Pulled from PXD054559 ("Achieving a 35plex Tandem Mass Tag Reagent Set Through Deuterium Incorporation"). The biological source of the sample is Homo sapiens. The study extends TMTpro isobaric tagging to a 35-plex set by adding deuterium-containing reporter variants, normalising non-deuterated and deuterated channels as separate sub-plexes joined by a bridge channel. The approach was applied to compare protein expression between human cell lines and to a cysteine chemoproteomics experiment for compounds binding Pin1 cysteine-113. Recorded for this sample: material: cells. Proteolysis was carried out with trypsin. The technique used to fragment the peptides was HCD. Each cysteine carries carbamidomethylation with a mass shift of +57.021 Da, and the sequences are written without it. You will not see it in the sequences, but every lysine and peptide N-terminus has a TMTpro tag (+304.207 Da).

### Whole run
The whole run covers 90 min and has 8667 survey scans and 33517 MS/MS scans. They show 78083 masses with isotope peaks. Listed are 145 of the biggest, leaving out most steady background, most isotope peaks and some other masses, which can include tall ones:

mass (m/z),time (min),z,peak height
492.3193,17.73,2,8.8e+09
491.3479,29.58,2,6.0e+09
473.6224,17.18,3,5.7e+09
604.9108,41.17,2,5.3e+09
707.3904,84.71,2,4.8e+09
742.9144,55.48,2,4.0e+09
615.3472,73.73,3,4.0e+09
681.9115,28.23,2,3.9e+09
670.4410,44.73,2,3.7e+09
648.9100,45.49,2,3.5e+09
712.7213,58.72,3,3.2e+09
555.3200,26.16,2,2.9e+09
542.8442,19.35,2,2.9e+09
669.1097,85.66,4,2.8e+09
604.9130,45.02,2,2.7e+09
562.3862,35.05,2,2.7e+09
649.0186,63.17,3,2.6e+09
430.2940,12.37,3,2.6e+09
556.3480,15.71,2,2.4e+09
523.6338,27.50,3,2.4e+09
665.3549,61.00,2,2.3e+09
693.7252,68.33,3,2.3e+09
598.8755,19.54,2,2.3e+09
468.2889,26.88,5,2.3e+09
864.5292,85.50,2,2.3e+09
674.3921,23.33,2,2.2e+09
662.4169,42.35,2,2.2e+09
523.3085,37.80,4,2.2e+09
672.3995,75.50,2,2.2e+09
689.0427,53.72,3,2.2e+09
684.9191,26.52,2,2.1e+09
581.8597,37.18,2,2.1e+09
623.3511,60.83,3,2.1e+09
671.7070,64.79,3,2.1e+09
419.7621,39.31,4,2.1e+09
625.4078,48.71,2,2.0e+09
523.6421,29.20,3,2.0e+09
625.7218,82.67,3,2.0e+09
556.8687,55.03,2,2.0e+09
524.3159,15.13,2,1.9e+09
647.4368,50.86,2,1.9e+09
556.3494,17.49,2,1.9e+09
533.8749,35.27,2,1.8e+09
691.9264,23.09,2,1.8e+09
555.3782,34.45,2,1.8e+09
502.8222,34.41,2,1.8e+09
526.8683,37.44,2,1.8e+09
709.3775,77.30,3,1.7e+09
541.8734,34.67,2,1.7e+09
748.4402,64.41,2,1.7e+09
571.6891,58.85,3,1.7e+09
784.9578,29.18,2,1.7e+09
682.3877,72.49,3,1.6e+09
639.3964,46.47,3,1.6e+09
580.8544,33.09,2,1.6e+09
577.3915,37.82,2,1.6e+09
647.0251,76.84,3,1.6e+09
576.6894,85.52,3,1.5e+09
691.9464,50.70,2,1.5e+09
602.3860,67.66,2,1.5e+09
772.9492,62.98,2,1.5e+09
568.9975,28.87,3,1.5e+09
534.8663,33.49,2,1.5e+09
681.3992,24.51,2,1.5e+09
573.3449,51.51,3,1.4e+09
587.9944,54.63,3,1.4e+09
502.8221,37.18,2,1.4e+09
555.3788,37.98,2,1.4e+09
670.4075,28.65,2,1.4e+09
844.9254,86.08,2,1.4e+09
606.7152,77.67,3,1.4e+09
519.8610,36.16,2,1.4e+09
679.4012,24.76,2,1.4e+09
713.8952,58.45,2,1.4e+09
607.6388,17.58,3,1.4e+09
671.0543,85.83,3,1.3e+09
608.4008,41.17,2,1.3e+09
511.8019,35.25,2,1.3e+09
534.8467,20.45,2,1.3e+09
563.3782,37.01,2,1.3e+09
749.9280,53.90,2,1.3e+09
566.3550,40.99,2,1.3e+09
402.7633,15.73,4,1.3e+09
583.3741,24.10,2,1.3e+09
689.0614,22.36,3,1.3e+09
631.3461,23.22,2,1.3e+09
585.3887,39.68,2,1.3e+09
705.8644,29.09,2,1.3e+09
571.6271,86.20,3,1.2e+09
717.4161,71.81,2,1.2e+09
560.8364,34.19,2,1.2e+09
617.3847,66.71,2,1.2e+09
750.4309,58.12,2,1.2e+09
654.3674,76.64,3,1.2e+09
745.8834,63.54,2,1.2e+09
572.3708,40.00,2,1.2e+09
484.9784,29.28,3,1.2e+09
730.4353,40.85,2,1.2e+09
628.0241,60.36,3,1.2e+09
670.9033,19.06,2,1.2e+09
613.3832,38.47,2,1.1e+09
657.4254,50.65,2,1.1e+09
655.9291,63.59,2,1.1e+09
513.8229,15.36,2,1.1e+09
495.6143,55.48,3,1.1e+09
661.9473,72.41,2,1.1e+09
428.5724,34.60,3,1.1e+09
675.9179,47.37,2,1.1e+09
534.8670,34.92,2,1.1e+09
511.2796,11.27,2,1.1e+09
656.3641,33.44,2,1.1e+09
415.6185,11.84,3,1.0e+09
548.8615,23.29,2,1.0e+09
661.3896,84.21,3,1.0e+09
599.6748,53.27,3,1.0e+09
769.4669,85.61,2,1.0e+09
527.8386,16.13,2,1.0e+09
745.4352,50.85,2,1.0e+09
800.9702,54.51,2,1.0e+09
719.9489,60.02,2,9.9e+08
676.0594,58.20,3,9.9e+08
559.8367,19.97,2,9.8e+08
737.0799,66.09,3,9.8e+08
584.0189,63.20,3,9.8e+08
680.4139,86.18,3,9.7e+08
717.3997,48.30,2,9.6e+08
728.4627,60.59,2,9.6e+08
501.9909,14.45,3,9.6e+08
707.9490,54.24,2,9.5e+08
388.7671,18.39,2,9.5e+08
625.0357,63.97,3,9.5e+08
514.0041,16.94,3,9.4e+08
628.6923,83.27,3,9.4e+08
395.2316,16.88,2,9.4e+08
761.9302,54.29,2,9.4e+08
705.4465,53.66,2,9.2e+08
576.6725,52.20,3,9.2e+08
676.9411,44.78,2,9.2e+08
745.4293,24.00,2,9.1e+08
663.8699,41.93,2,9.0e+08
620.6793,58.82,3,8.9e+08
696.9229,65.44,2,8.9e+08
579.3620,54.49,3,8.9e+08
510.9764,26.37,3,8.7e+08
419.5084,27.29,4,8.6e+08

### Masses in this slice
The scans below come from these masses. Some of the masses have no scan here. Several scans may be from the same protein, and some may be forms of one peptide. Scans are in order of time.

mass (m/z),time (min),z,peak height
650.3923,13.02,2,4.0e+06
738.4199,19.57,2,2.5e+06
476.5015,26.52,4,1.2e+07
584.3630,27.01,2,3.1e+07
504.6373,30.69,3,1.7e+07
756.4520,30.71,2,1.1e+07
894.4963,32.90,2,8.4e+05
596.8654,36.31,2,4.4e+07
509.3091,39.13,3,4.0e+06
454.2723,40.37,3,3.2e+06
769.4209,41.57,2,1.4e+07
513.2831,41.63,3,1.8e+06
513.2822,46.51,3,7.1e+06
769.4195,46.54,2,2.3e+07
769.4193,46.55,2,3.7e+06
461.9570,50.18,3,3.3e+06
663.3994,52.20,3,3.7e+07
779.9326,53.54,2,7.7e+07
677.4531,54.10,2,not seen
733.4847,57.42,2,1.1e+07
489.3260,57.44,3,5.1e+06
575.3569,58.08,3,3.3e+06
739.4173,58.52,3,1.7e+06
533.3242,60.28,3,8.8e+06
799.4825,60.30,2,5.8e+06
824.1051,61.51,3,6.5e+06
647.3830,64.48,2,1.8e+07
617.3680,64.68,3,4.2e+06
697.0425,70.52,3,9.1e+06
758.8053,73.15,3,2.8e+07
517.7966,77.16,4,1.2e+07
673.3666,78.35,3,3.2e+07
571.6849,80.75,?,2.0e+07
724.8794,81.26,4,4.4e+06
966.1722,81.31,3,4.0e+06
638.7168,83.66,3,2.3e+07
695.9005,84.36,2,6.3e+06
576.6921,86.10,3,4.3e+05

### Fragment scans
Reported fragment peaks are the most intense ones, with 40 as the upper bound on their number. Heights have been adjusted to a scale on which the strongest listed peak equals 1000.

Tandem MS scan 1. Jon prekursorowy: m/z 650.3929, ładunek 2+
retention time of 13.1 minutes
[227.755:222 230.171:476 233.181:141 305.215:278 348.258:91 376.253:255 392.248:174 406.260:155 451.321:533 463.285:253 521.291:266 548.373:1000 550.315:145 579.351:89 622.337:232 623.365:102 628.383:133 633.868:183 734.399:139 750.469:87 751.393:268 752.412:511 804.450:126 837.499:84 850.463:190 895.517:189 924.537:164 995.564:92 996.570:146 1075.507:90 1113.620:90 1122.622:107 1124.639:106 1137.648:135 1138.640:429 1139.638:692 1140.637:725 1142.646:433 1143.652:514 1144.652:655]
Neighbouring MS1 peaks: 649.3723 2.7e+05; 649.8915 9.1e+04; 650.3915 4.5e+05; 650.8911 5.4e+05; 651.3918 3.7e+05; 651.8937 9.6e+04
Likeliest peptide: ASSTTPK
Posterior probability: 0.98
Could also be: none close
From: THO complex subunit 2 (THOC2, Q8NI27)
Marked peaks: whole tag (305.215); a1 (348.258); b1 (376.253); y1 (451.321); b2 (463.285); y2 (548.373); b3 (550.315); b5-18 (734.399); y4 (750.469); b5 (752.412); y5 (837.499); y6 (924.537)

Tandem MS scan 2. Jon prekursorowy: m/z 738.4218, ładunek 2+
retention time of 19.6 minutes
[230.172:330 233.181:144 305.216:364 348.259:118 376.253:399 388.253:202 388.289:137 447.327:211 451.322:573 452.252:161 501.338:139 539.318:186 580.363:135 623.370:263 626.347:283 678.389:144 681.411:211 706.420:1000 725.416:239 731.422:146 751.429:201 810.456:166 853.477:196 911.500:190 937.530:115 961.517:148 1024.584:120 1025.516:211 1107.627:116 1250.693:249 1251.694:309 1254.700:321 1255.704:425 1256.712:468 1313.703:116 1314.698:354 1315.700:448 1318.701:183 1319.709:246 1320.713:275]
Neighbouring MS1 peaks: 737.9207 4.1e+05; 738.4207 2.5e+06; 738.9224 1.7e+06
Likeliest peptide: AYSVQGDK
Posterior probability: 0.99
Could also be: none close
From: DNA polymerase lambda (POLL, Q9UGP5)
Marked peaks: whole tag (305.216); a1 (348.259); b1 (376.253); y1 (451.322); b2 (539.318); y3 (623.370); b3 (626.347); b4 (725.416); y4 (751.429); b5 (853.477); y6 (937.530); b7 (1025.516)

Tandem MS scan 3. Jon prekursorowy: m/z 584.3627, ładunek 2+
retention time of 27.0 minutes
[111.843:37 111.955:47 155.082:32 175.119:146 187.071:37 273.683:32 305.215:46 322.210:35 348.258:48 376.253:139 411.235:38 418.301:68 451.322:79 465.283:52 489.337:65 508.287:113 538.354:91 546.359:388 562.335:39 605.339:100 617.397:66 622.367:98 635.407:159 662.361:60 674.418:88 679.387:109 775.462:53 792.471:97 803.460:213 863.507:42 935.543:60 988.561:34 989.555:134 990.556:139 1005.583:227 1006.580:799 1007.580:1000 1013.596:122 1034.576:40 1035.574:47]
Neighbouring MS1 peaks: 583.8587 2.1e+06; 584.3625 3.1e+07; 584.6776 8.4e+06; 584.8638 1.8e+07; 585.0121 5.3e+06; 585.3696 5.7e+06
Likeliest peptide: ALGPPPGVR
Posterior probability: 0.99
Could also be: none close
From: Fos-related antigen 1 (FOSL1, P15407)
Marked peaks: y1 (175.119); whole tag (305.215); a1 (348.258); b1 (376.253); y4-17 (411.235); b2 (489.337); y5-17 (508.287); b3 (546.359); y6-17 (605.339); y6 (622.367); y7-17 (662.361); y7 (679.387); y8 (792.471)

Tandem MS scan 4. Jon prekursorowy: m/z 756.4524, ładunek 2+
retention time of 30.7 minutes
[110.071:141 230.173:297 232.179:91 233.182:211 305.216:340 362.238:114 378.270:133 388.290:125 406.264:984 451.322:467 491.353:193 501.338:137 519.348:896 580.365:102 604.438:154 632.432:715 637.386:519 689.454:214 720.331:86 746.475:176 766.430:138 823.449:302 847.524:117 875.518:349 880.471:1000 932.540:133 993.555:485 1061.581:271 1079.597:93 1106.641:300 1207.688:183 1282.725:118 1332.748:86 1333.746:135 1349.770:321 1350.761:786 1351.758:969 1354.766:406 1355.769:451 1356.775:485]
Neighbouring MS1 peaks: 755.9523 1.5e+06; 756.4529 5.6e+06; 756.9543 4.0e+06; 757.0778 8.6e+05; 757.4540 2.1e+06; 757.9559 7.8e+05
Likeliest peptide: TIIGGEGEK
Posterior probability: 0.99
Could also be: none close
From: U3 small nucleolar RNA-associated protein 25 homolog (UTP25, Q68CQ4)
Marked peaks: whole tag (305.216); a1 (378.270); b1 (406.264); y1 (451.322); a2 (491.353); b2-18 (501.338); b2 (519.348); y2 (580.365); a3 (604.438); b3 (632.432); y3 (637.386); b4 (689.454); b5 (746.475); y4 (766.430); y5 (823.449); a6 (847.524); b6 (875.518); y6 (880.471); b7 (932.540); y7 (993.555); b8 (1061.581); y8 (1106.641)

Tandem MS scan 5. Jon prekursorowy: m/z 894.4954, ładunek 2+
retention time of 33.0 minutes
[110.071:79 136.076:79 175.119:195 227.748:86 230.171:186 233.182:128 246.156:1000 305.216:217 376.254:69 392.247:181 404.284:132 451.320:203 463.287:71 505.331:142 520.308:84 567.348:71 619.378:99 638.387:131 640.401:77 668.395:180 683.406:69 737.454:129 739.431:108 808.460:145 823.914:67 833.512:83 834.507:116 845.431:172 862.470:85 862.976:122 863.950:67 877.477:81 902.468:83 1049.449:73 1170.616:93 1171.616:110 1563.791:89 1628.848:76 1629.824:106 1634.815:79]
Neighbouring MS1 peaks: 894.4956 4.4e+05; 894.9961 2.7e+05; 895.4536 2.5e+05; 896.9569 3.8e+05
Likeliest peptide: no peptide assigned

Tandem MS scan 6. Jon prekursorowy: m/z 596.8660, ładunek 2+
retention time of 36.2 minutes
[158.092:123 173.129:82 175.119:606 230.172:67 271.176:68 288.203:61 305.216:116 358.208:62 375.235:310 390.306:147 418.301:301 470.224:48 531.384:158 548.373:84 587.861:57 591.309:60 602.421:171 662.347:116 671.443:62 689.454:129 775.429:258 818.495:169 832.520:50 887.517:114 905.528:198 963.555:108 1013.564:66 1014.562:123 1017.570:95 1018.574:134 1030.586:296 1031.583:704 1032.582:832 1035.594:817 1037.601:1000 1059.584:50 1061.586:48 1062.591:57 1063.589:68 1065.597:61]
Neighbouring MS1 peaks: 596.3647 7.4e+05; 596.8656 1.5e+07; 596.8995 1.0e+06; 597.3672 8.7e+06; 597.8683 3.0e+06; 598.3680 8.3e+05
Likeliest peptide: ILASESIR
Posterior probability: 0.99
Could also be: none close
From: Protein ecdysoneless homolog (ECD, O95905)
Marked peaks: y1-17 (158.092); y1 (175.119); y2-17 (271.176); y2 (288.203); whole tag (305.216); y3-17 (358.208); y3 (375.235); a1 (390.306); b1 (418.301); b2 (531.384); p-18(2+) (587.861); y5 (591.309); b3 (602.421); y6 (662.347); b4-18 (671.443); b4 (689.454); y7 (775.429); b5 (818.495); b6-18 (887.517); b6 (905.528)

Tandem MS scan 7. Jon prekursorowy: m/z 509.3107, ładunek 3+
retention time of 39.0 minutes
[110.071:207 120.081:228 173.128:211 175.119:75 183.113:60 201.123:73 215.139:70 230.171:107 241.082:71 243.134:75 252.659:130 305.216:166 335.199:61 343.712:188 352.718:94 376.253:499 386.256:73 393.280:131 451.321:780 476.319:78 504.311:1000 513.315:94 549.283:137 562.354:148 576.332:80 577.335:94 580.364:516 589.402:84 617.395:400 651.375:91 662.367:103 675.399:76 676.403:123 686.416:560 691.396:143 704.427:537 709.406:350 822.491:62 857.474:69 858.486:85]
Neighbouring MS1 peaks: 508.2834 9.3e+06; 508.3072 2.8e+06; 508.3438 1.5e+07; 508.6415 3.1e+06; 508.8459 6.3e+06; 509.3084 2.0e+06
Likeliest peptide: AQLSLEEK
Posterior probability: 0.99
Could also be: none close
From: Coiled-coil domain-containing protein 18 (CCDC18, Q5T9S5)
Marked peaks: internal LS-28 (173.128); internal LS-18 (183.113); internal LS (201.123); internal LE-28 (215.139); internal LE (243.134); whole tag (305.216); b1 (376.253); y1 (451.321); a2 (476.319); b2 (504.311); y2-18 (562.354); y2 (580.364); a3 (589.402); b3 (617.395); b4-18 (686.416); y3-18 (691.396); b4 (704.427); y3 (709.406); y4 (822.491)

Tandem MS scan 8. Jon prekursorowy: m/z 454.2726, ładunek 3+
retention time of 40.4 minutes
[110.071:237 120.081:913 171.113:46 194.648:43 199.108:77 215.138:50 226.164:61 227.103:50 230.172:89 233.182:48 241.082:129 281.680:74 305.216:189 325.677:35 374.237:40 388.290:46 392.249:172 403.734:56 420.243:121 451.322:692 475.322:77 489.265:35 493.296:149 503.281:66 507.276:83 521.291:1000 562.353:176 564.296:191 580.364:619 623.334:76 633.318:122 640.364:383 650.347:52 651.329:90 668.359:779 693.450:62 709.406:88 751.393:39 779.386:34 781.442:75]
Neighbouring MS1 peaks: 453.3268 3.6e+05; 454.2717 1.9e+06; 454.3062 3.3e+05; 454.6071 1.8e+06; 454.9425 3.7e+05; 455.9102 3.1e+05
Likeliest peptide: unassigned

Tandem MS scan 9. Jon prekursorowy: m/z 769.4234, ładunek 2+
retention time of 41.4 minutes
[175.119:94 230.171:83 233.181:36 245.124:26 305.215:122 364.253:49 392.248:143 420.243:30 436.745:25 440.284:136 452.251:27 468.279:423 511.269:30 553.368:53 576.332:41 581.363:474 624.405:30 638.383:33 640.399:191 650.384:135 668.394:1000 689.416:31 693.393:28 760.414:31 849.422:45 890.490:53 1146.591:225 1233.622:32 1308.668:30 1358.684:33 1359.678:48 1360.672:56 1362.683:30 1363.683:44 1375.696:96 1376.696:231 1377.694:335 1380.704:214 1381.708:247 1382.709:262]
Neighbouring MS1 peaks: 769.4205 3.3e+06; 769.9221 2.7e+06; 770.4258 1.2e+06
Likeliest peptide: SPSISNMAALSR
Posterior probability: 0.90
Could also be: none close
From: Anaphase-promoting complex subunit 1 (ANAPC1, Q9H1A4)
Marked peaks: y1 (175.119); y2-17 (245.124); whole tag (305.215); a1 (364.253); b1 (392.248); b3 (576.332); b4 (689.416); p-18(2+) (760.414); y8 (849.422); b6 (890.490); y11 (1146.591)

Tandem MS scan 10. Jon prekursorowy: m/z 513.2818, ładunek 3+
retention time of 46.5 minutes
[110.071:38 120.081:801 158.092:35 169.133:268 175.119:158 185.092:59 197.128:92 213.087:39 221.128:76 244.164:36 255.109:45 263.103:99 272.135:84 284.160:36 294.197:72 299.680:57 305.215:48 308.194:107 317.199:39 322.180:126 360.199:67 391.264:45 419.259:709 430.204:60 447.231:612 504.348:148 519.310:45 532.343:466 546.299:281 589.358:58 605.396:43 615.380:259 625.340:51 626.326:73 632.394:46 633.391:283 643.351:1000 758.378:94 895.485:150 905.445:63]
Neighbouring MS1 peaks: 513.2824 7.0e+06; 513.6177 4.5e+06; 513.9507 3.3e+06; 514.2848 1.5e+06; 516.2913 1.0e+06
Likeliest peptide: NLTFDPVSANR
Posterior probability: 0.99
Could also be: none close
From: E3 ubiquitin-protein ligase TRIM65 (TRIM65, Q6PJ69)
Marked peaks: imm F (120.081); y1-17 (158.092); internal PV-28 (169.133); y1 (175.119); internal DP-28 (185.092); internal PV (197.128); internal DP (213.087); internal FD (263.103); y2-17 (272.135); internal PVS (284.160); whole tag (305.215); y6(2+) (322.180); y3 (360.199); a1 (391.264); b1 (419.259); y4-17 (430.204); y4 (447.231); a2 (504.348); b2 (532.343); y5 (546.299); a3 (605.396); b3-18 (615.380); y6-18 (625.340); y6-17 (626.326); b3 (633.391); y6 (643.351); y7 (758.378); b5 (895.485); y8 (905.445)

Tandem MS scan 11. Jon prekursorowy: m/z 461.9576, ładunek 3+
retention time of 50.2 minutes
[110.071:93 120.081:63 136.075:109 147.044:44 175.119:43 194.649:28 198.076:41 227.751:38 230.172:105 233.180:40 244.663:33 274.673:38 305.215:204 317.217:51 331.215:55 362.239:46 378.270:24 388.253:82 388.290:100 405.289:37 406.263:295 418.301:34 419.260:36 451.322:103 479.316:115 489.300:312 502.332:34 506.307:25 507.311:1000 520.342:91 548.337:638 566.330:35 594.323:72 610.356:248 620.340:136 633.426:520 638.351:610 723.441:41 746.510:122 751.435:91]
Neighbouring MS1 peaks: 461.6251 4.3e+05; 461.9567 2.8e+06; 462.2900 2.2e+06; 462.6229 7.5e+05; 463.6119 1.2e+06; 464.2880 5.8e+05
Likeliest peptide: TTMLLS(-18.01)K
Posterior probability: 0.90
Could also be: none close
From: Dynactin subunit 3 (DCTN3, O75935)
Marked peaks: whole tag (305.215); y3(2+) (317.217); a1 (378.270); b1 (406.263); y1 (451.322); a2 (479.316); b2-18 (489.300); y2-18 (502.332); b2 (507.311); y2 (520.342); a3 (610.356); b3-18 (620.340); y3 (633.426); b3 (638.351); a4 (723.441); y4 (746.510); b4 (751.435)

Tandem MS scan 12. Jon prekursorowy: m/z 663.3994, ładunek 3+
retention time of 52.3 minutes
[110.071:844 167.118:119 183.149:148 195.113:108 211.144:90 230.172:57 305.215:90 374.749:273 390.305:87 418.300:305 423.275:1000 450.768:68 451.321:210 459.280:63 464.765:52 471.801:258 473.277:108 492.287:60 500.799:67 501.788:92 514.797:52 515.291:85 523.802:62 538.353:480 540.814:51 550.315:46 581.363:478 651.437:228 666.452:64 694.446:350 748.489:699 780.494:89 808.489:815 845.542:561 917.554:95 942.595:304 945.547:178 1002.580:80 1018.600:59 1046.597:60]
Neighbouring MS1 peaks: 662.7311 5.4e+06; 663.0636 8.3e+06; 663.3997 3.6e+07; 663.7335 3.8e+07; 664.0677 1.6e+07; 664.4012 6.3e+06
Likeliest peptide: LYINHTPPPLSK
Posterior probability: 0.99
Could also be: none close
From: THO complex subunit 2 (THOC2, Q8NI27)
Marked peaks: imm H (110.071); internal PP-28 (167.118); internal PL-28 (183.149); internal PP (195.113); internal PL (211.144); whole tag (305.215); y4(2+) (374.749); a1 (390.305); b1 (418.300); y5(2+) (423.275); y1 (451.321); b5-17(2+) (464.765); y6(2+) (471.801); b5(2+) (473.277); b6-18(2+) (514.797); b6-17(2+) (515.291); b6(2+) (523.802); y2 (538.353); b2 (581.363); y3 (651.437); a3 (666.452); b3 (694.446); y4 (748.489); a4 (780.494); b4 (808.489); y5 (845.542); a5 (917.554); y6 (942.595); b5 (945.547); a6 (1018.600); b6 (1046.597)

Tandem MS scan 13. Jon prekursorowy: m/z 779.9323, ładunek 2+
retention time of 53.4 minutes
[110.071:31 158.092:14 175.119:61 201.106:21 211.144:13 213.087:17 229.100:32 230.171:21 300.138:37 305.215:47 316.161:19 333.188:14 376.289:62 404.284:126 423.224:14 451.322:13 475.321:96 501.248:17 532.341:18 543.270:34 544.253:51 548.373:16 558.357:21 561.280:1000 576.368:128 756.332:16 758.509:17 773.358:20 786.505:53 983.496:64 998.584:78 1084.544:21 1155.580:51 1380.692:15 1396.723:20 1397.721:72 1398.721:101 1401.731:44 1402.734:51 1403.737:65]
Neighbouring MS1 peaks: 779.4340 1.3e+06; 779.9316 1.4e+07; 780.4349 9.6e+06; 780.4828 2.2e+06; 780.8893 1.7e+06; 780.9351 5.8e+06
Likeliest peptide: VATPLPDPMASR
Posterior probability: 0.99
Could also be: none close
From: Desmoglein-2 (DSG2, Q14126)
Marked peaks: y1-17 (158.092); y1 (175.119); internal PM-28 (201.106); internal PL (211.144); internal PD (213.087); internal PM (229.100); internal PMA (300.138); whole tag (305.215); y3-17 (316.161); y3 (333.188); a1 (376.289); b1 (404.284); internal PLPD (423.224); b2 (475.321); y5-18 (543.270); y5-17 (544.253); a3 (548.373); b3-18 (558.357); y5 (561.280); b3 (576.368); y7-17 (756.332); a5 (758.509); y7 (773.358); b5 (786.505); y9 (983.496); b7 (998.584); y10 (1084.544); y11 (1155.580)

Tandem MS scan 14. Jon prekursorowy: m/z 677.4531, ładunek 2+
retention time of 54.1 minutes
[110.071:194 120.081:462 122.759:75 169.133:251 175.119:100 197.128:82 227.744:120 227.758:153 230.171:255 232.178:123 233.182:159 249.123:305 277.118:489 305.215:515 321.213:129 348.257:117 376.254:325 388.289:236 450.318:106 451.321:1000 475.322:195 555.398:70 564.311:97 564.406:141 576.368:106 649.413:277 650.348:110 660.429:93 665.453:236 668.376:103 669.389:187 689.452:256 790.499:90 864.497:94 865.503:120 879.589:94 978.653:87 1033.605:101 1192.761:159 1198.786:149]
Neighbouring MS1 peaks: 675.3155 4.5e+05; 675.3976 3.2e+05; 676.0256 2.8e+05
Likeliest peptide: AVTITLK
Posterior probability: 0.99
Could also be: none close
From: UV excision repair protein RAD23 homolog A (RAD23A, P54725)
Marked peaks: whole tag (305.215); a1 (348.257); b1 (376.254); y1 (451.321); b2 (475.322); y2 (564.406); b3 (576.368); y3 (665.453); b4 (689.452); b5 (790.499); y5 (879.589); y6 (978.653)

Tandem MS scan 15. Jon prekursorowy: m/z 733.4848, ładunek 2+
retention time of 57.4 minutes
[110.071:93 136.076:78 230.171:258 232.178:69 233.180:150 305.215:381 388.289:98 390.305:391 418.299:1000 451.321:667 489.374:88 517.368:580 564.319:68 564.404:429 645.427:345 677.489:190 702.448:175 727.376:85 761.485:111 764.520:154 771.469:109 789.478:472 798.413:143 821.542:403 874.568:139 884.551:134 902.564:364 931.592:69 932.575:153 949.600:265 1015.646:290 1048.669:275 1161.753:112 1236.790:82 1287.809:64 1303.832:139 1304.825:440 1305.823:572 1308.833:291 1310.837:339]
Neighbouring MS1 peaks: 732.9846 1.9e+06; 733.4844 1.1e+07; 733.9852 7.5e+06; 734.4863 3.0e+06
Likeliest peptide: LVQGSILK
Posterior probability: 0.99
Could also be: none close
From: Proliferating cell nuclear antigen (PCNA, P12004)
Marked peaks: whole tag (305.215); a1 (390.305); b1 (418.299); y1 (451.321); a2 (489.374); b2 (517.368); y2 (564.404); b3 (645.427); y3 (677.489); b4 (702.448); a5 (761.485); y4 (764.520); b5-18 (771.469); b5 (789.478); y5 (821.542); a6 (874.568); b6-18 (884.551); b6 (902.564); y6-18 (931.592); y6-17 (932.575); y6 (949.600); b7 (1015.646); y7 (1048.669)

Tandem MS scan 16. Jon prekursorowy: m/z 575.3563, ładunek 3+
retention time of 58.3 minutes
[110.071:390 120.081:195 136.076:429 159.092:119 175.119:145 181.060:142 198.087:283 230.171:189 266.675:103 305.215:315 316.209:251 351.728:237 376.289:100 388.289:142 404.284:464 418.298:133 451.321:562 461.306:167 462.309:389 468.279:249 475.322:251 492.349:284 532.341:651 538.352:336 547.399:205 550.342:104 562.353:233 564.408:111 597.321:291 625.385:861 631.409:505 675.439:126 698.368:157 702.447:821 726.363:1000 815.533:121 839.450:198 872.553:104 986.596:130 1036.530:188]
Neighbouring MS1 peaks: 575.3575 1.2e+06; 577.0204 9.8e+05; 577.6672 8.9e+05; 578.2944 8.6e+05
Likeliest peptide: VQVALGNISSK
Posterior probability: 0.99
Could also be: none close
From: Dynactin subunit 3 (DCTN3, O75935)
Marked peaks: whole tag (305.215); a1 (376.289); b1 (404.284); y1 (451.321); b2 (532.341); y2 (538.352); y3 (625.385); b3 (631.409); b4 (702.447); b5 (815.533); b6 (872.553); b7 (986.596)

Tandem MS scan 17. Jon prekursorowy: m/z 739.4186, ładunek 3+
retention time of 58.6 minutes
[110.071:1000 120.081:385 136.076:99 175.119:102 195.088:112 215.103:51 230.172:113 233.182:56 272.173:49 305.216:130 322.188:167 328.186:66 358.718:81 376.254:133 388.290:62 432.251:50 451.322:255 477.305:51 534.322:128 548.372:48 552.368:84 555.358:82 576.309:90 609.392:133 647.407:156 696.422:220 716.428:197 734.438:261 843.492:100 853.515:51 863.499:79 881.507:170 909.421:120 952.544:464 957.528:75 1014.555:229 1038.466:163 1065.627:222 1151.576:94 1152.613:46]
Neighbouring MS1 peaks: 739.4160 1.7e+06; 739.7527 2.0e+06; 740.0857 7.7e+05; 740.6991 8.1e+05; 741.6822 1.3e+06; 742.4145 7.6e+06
Likeliest peptide: ATGISFAIHGNFSGTK
Posterior probability: 0.99
Could also be: none close
From: Splicing factor 3B subunit 3 (SF3B3, Q15393)
Marked peaks: imm H (110.071); imm F (120.081); internal HG (195.088); whole tag (305.216); internal AIH (322.188); b1 (376.254); y1 (451.322); b2 (477.305); b3 (534.322); y2 (552.368); y8(2+) (576.309); y3 (609.392); b4 (647.407); y4 (696.422); b5-18 (716.428); b5 (734.438); y5 (843.492); a6 (853.515); b6-18 (863.499); b6 (881.507); b7 (952.544); y6 (957.528); y7 (1014.555); b8 (1065.627)

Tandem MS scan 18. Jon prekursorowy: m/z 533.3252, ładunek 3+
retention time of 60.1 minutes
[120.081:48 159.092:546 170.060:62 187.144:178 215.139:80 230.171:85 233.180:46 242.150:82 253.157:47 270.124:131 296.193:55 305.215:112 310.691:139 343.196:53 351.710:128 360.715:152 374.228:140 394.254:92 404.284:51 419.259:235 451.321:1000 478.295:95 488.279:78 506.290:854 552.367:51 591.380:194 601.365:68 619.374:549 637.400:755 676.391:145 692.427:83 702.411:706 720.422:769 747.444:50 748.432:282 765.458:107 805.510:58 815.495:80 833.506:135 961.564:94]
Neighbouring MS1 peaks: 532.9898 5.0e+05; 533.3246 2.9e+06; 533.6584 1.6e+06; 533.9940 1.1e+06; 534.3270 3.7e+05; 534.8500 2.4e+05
Likeliest peptide: NSLTLQWK
Posterior probability: 0.99
Could also be: none close
From: Fibronectin type-III domain-containing protein 3A (FNDC3A, Q9Y2H6)
Marked peaks: imm W (159.092); internal LT-28 (187.144); internal LT (215.139); internal LQ (242.150); whole tag (305.215); y2-17(2+) (310.691); internal TLQ (343.196); b1 (419.259); y1 (451.321); a2 (478.295); b2-18 (488.279); b2 (506.290); a3 (591.380); b3-18 (601.365); b3 (619.374); y2 (637.400); a4 (692.427); b4-18 (702.411); b4 (720.422); y3-18 (747.444); y3-17 (748.432); y3 (765.458); a5 (805.510); b5-18 (815.495); b5 (833.506); b6 (961.564)

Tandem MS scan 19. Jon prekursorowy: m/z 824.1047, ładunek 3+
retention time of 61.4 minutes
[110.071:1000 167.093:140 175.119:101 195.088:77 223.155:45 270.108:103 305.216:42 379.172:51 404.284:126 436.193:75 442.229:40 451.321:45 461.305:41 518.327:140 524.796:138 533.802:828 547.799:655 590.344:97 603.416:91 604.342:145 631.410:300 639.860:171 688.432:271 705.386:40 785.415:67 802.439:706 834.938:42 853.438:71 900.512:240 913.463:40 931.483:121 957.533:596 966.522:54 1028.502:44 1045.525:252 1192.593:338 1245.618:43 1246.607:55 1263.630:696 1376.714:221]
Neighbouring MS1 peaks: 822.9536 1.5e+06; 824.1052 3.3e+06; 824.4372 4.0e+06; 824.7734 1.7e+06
Likeliest peptide: VGGIGPDGHIAFNEPGSSLVSR
Posterior probability: 0.99
Could also be: none close
From: Glucosamine-6-phosphate deaminase 1 (GNPDA1, P46926) (or a close relative)
Marked peaks: imm H (110.071); internal GH-28 (167.093); y1 (175.119); internal GH (195.088); internal GPD (270.108); whole tag (305.216); b1 (404.284); internal PGSSL (442.229); b2 (461.305); b3 (518.327); b9(2+) (547.799); a4 (603.416); b10(2+) (604.342); b4 (631.410); b11(2+) (639.860); b5 (688.432); y7 (705.386); y8-17 (785.415); y8 (802.439); b14(2+) (834.938); b7 (900.512); y9-18 (913.463); y9 (931.483); b8 (957.533); y10-17 (1028.502); y10 (1045.525); y11 (1192.593); y12-18 (1245.618); y12-17 (1246.607); y12 (1263.630); y13 (1376.714)

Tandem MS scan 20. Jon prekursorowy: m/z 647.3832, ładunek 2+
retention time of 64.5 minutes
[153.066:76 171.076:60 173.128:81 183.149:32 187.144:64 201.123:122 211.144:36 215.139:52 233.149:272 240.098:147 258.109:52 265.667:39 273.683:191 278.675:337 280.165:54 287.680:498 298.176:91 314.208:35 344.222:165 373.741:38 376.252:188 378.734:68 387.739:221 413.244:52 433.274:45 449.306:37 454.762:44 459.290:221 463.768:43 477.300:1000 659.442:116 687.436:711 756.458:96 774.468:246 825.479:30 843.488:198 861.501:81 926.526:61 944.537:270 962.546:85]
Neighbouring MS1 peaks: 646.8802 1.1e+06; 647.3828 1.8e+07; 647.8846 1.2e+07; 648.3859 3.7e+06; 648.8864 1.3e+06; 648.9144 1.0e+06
Likeliest peptide: ATPLSSTVTL
Posterior probability: 0.99
Could also be: none close
From: Proliferating cell nuclear antigen (PCNA, P12004)
Marked peaks: internal LS-28 (173.128); internal PL-28 (183.149); internal LS (201.123); internal PL (211.144); y2-18 (215.139); y2 (233.149); internal PLS-18 (280.165); internal PLS (298.176); y3-18 (314.208); b1 (376.252); a2 (449.306); b2-18 (459.290); b2 (477.300); a4 (659.442); b4 (687.436); b5-18 (756.458); b5 (774.468); b6-18 (843.488); b6 (861.501); b7-18 (944.537); b7 (962.546)

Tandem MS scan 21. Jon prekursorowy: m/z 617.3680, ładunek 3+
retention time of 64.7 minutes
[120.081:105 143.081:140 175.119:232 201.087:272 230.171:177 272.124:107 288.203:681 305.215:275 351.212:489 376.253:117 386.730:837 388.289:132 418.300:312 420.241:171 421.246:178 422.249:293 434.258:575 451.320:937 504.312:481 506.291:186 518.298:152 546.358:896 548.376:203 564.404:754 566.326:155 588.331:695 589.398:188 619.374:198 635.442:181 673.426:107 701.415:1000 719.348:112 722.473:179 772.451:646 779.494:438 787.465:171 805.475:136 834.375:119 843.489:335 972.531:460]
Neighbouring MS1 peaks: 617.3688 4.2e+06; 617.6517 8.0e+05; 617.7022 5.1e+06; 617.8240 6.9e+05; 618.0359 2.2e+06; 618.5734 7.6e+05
Likeliest peptide: EPGLAAEVGSALK
Posterior probability: 0.99
Could also be: none close
From: Paraneoplastic antigen-like protein 8A (PNMA8A, Q86V59)
Marked peaks: internal AA (143.081); internal AE (201.087); internal AAE (272.124); whole tag (305.215); b1 (434.258); y1 (451.320); y7(2+) (504.312); y2 (564.404); b3 (588.331); y3 (635.442); b4 (701.415); y4 (722.473); b5 (772.451); y5 (779.494); b6 (843.489); b7 (972.531)

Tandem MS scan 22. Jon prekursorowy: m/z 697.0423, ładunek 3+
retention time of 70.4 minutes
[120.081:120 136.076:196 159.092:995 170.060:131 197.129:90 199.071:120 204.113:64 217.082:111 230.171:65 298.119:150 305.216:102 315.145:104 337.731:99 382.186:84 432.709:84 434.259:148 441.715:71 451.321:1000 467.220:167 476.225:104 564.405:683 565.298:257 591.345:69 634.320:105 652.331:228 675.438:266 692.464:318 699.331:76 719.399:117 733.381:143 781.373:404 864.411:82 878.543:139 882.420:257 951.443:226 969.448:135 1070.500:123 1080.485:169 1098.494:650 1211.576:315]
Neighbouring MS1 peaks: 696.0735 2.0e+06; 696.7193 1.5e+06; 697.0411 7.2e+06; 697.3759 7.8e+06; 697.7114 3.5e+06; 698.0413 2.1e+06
Likeliest peptide: EMSETSELWQIK
Posterior probability: 0.99
Could also be: none close
From: Anaphase-promoting complex subunit 1 (ANAPC1, Q9H1A4)
Marked peaks: imm W (159.092); internal SE-18 (199.071); internal SE (217.082); whole tag (305.216); internal WQ (315.145); b1 (434.259); y1 (451.321); y2 (564.405); b2 (565.298); b3-18 (634.320); b3 (652.331); y3-17 (675.438); y3 (692.464); y9(2+) (719.399); b4 (781.373); b5-18 (864.411); y4 (878.543); b5 (882.420); b6-18 (951.443); b6 (969.448); a7 (1070.500); b7-18 (1080.485); b7 (1098.494); b8 (1211.576)

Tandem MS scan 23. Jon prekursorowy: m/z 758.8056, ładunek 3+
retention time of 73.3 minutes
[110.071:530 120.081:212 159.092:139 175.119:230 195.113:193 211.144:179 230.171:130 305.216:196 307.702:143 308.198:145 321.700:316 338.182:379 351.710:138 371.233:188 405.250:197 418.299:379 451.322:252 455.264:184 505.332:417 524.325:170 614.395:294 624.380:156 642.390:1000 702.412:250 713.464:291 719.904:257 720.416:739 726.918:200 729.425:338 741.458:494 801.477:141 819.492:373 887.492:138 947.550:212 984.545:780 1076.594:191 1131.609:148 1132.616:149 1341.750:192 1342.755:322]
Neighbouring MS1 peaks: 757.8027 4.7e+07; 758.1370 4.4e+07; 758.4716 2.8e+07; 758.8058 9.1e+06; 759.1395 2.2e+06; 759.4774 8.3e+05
Likeliest peptide: no peptide assigned

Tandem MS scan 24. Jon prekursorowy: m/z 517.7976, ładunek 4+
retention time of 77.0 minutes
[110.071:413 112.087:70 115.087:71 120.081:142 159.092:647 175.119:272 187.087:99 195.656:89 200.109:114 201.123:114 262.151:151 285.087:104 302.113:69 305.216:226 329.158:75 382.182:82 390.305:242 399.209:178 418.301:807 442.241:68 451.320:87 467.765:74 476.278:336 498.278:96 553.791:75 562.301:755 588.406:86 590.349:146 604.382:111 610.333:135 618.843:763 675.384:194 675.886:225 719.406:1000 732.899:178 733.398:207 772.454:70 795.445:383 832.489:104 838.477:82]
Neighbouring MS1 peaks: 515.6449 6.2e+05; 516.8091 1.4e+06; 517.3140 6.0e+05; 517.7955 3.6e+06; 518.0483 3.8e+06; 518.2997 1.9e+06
Likeliest peptide: IWDILGDRPSLVHSR
Posterior probability: 0.99
Could also be: none close
From: Periodic tryptophan protein 1 homolog (PWP1, Q13610)
Marked peaks: imm H (110.071); imm R-17 (112.087); imm W (159.092); y1 (175.119); y3(2+) (200.109); internal SL (201.123); y2 (262.151); internal WD (302.113); whole tag (305.216); internal GDR (329.158); y3-17 (382.182); a1 (390.305); y3 (399.209); b1 (418.301); internal LGDR (442.241); y8-17(2+) (467.765); y8(2+) (476.278); y4 (498.278); y10-17(2+) (553.791); y10(2+) (562.301); b2 (604.382); y11-17(2+) (610.333); y11(2+) (618.843); y12(2+) (675.384); y12(2+) 13C (675.886); b3 (719.406); y13(2+) (732.899); y13(2+) 13C (733.398); y7 (795.445); b4 (832.489)

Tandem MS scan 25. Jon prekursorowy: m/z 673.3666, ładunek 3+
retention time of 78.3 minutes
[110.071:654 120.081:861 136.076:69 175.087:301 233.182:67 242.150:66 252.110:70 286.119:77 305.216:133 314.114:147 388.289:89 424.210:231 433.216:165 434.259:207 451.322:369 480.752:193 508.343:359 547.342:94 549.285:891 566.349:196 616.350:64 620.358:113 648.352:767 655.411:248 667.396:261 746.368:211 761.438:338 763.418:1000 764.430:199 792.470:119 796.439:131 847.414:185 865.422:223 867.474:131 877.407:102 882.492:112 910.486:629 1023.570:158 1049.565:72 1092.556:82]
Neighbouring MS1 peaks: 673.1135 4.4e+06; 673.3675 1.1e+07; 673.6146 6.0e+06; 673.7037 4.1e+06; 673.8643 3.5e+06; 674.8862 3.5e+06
Likeliest peptide: ELTDFLQAETDK
Posterior probability: 0.90
Could also be: none close
From: Fos-related antigen 1 (FOSL1, P15407)
Marked peaks: imm F (120.081); whole tag (305.216); b1 (434.259); y1 (451.322); b2 (547.342); y2 (566.349); y3 (667.396); b4 (763.418); y4 (796.439); y5 (867.474); a5 (882.492); b5 (910.486); b6 (1023.570)

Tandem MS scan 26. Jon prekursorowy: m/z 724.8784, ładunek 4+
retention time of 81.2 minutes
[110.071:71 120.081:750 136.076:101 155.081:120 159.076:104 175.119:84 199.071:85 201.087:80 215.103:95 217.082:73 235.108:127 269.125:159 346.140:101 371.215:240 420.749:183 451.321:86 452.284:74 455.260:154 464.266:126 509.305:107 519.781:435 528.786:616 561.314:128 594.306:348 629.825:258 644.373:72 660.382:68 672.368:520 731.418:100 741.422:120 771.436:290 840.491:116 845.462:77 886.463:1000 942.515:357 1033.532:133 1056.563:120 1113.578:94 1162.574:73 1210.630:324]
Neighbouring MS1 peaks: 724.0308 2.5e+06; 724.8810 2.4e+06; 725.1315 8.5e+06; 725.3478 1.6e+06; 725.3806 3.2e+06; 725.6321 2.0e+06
Likeliest peptide: HGLEVSEMAVSELPGNPNAVWTVR
Posterior probability: 0.98
Could also be: none close
From: Splicing factor 3B subunit 3 (SF3B3, Q15393)
Marked peaks: imm H (110.071); internal PG (155.081); y1 (175.119); internal SE-18 (199.071); internal SE (217.082); internal PGN (269.125); b4(2+) (371.215); b5(2+) (420.749); b6-18(2+) (455.260); b6(2+) (464.266); b7-18(2+) (519.781); b7(2+) (528.786); y4 (561.314); b8(2+) (594.306); b9(2+) (629.825); y5 (660.382); y6 (731.418); b4 (741.422); b5 (840.491); y7 (845.462); y8 (942.515); b7 (1056.563); y10 (1113.578); y11 (1210.630)

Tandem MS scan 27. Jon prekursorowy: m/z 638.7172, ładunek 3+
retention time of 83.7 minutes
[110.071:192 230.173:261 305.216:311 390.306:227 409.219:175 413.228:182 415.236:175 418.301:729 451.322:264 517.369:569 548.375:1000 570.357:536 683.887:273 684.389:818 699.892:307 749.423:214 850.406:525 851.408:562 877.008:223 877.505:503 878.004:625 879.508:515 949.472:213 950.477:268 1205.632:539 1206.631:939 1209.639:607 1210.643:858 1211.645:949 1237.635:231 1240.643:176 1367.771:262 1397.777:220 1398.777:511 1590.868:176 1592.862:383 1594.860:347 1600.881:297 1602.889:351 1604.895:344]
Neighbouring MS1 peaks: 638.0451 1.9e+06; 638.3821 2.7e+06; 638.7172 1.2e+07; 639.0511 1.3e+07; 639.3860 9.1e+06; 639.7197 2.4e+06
Likeliest peptide: IVPGQFLAVDPK + a sodium ion in place of a proton (+21.982 Da) (site open)
Posterior probability: 0.40
Could also be: none close
From: Splicing factor 3B subunit 3 (SF3B3, Q15393), if the peptide is right
Marked peaks: whole tag (305.216); a1 (390.306); b1 (418.301); y1 (451.322); b2 (517.369); y2 (548.375); y10 (1397.777)

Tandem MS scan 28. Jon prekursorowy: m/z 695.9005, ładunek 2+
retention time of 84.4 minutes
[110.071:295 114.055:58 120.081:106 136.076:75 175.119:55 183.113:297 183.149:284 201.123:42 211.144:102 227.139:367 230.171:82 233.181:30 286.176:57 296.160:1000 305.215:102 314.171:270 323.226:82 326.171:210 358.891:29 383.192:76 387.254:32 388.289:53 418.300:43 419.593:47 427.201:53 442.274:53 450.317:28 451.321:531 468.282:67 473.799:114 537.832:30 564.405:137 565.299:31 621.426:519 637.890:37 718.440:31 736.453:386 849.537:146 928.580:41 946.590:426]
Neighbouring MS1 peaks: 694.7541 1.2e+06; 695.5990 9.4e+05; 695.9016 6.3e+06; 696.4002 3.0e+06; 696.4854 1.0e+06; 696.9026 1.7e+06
Likeliest peptide: no reliable match

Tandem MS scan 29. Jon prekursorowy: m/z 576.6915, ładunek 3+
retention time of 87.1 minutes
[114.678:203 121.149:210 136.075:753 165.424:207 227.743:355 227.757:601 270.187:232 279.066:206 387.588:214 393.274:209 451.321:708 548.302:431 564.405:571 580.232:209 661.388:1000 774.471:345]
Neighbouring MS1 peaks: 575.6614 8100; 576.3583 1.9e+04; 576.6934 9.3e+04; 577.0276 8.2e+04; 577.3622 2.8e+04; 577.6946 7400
Likeliest peptide: no confident match

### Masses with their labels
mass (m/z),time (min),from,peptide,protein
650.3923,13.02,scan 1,ASSTTPK,THOC2
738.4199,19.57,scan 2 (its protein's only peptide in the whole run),AYSVQGDK,POLL (rests on one peptide)
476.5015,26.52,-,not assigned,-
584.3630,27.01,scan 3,ALGPPPGVR,FOSL1
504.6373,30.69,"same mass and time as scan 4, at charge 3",TIIGGEGEK,UTP25
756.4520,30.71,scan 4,TIIGGEGEK,UTP25
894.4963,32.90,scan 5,not assigned,-
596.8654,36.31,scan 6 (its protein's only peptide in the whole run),ILASESIR,ECD (rests on one peptide)
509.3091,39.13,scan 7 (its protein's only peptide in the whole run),AQLSLEEK,CCDC18 (rests on one peptide)
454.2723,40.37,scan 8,not assigned,-
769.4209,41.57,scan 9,SPSISNMAALSR,ANAPC1
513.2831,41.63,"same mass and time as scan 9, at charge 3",SPSISNMAALSR,ANAPC1
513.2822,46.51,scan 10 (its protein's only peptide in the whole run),NLTFDPVSANR,TRIM65 (rests on one peptide)
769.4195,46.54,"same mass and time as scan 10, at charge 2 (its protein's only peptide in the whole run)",NLTFDPVSANR,TRIM65 (rests on one peptide)
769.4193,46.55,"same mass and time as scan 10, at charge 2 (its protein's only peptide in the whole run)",NLTFDPVSANR,TRIM65 (rests on one peptide)
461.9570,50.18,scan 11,TTMLLS(-18.01)K,DCTN3
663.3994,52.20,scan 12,LYINHTPPPLSK,THOC2
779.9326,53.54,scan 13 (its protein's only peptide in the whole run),VATPLPDPMASR,DSG2 (rests on one peptide)
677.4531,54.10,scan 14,AVTITLK,RAD23A
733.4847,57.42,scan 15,LVQGSILK,PCNA
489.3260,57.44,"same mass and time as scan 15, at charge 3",LVQGSILK,PCNA
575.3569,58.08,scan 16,VQVALGNISSK,DCTN3
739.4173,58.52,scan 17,ATGISFAIHGNFSGTK,SF3B3
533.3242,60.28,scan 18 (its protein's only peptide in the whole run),NSLTLQWK,FNDC3A (rests on one peptide)
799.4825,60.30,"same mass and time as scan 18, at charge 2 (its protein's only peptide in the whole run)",NSLTLQWK,FNDC3A (rests on one peptide)
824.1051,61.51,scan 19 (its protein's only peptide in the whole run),VGGIGPDGHIAFNEPGSSLVSR,GNPDA1 (or a close relative) (rests on one peptide)
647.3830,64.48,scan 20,ATPLSSTVTL,PCNA
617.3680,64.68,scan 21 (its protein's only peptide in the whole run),EPGLAAEVGSALK,PNMA8A (rests on one peptide)
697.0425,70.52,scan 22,EMSETSELWQIK,ANAPC1
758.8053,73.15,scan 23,not assigned,-
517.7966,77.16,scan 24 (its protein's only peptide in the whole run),IWDILGDRPSLVHSR,PWP1 (rests on one peptide)
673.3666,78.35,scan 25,ELTDFLQAETDK,FOSL1
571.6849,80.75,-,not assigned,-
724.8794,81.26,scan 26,HGLEVSEMAVSELPGNPNAVWTVR,SF3B3
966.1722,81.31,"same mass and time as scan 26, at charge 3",HGLEVSEMAVSELPGNPNAVWTVR,SF3B3
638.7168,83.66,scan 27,"IVPGQFLAVDPK plus a sodium ion in place of a proton (+21.982 Da), site not determined (only a guess)","SF3B3, if the peptide is right"
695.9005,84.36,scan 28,not assigned,-
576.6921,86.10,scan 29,not assigned,-

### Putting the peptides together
- Scans 1 and 12: 2 peptides of THO complex subunit 2 (THOC2, Q8NI27). These scans cover residues 1244-1250 and 1438-1449 of its 1593 residues.
- Scans 3 and 25: 2 peptides of Fos-related antigen 1 (FOSL1, P15407). These scans cover residues 85-93 and 128-139 of its 271 residues.
- Scans 9 and 22: 2 peptides of Anaphase-promoting complex subunit 1 (ANAPC1, Q9H1A4). These scans cover residues 341-352 and 1804-1815 of its 1944 residues.
- Scans 11 and 16: 2 peptides of Dynactin subunit 3 (DCTN3, O75935). These scans cover residues 40-50 and 157-163 of its 186 residues.
- Scans 15 and 20: 2 peptides of Proliferating cell nuclear antigen (PCNA, P12004). These scans cover residues 6-13 and 218-227 of its 261 residues.
- Scans 17 and 26: 2 peptides of Splicing factor 3B subunit 3 (SF3B3, Q15393). These scans cover residues 11-26 and 440-463 of its 1217 residues. Scan 27 may belong here too.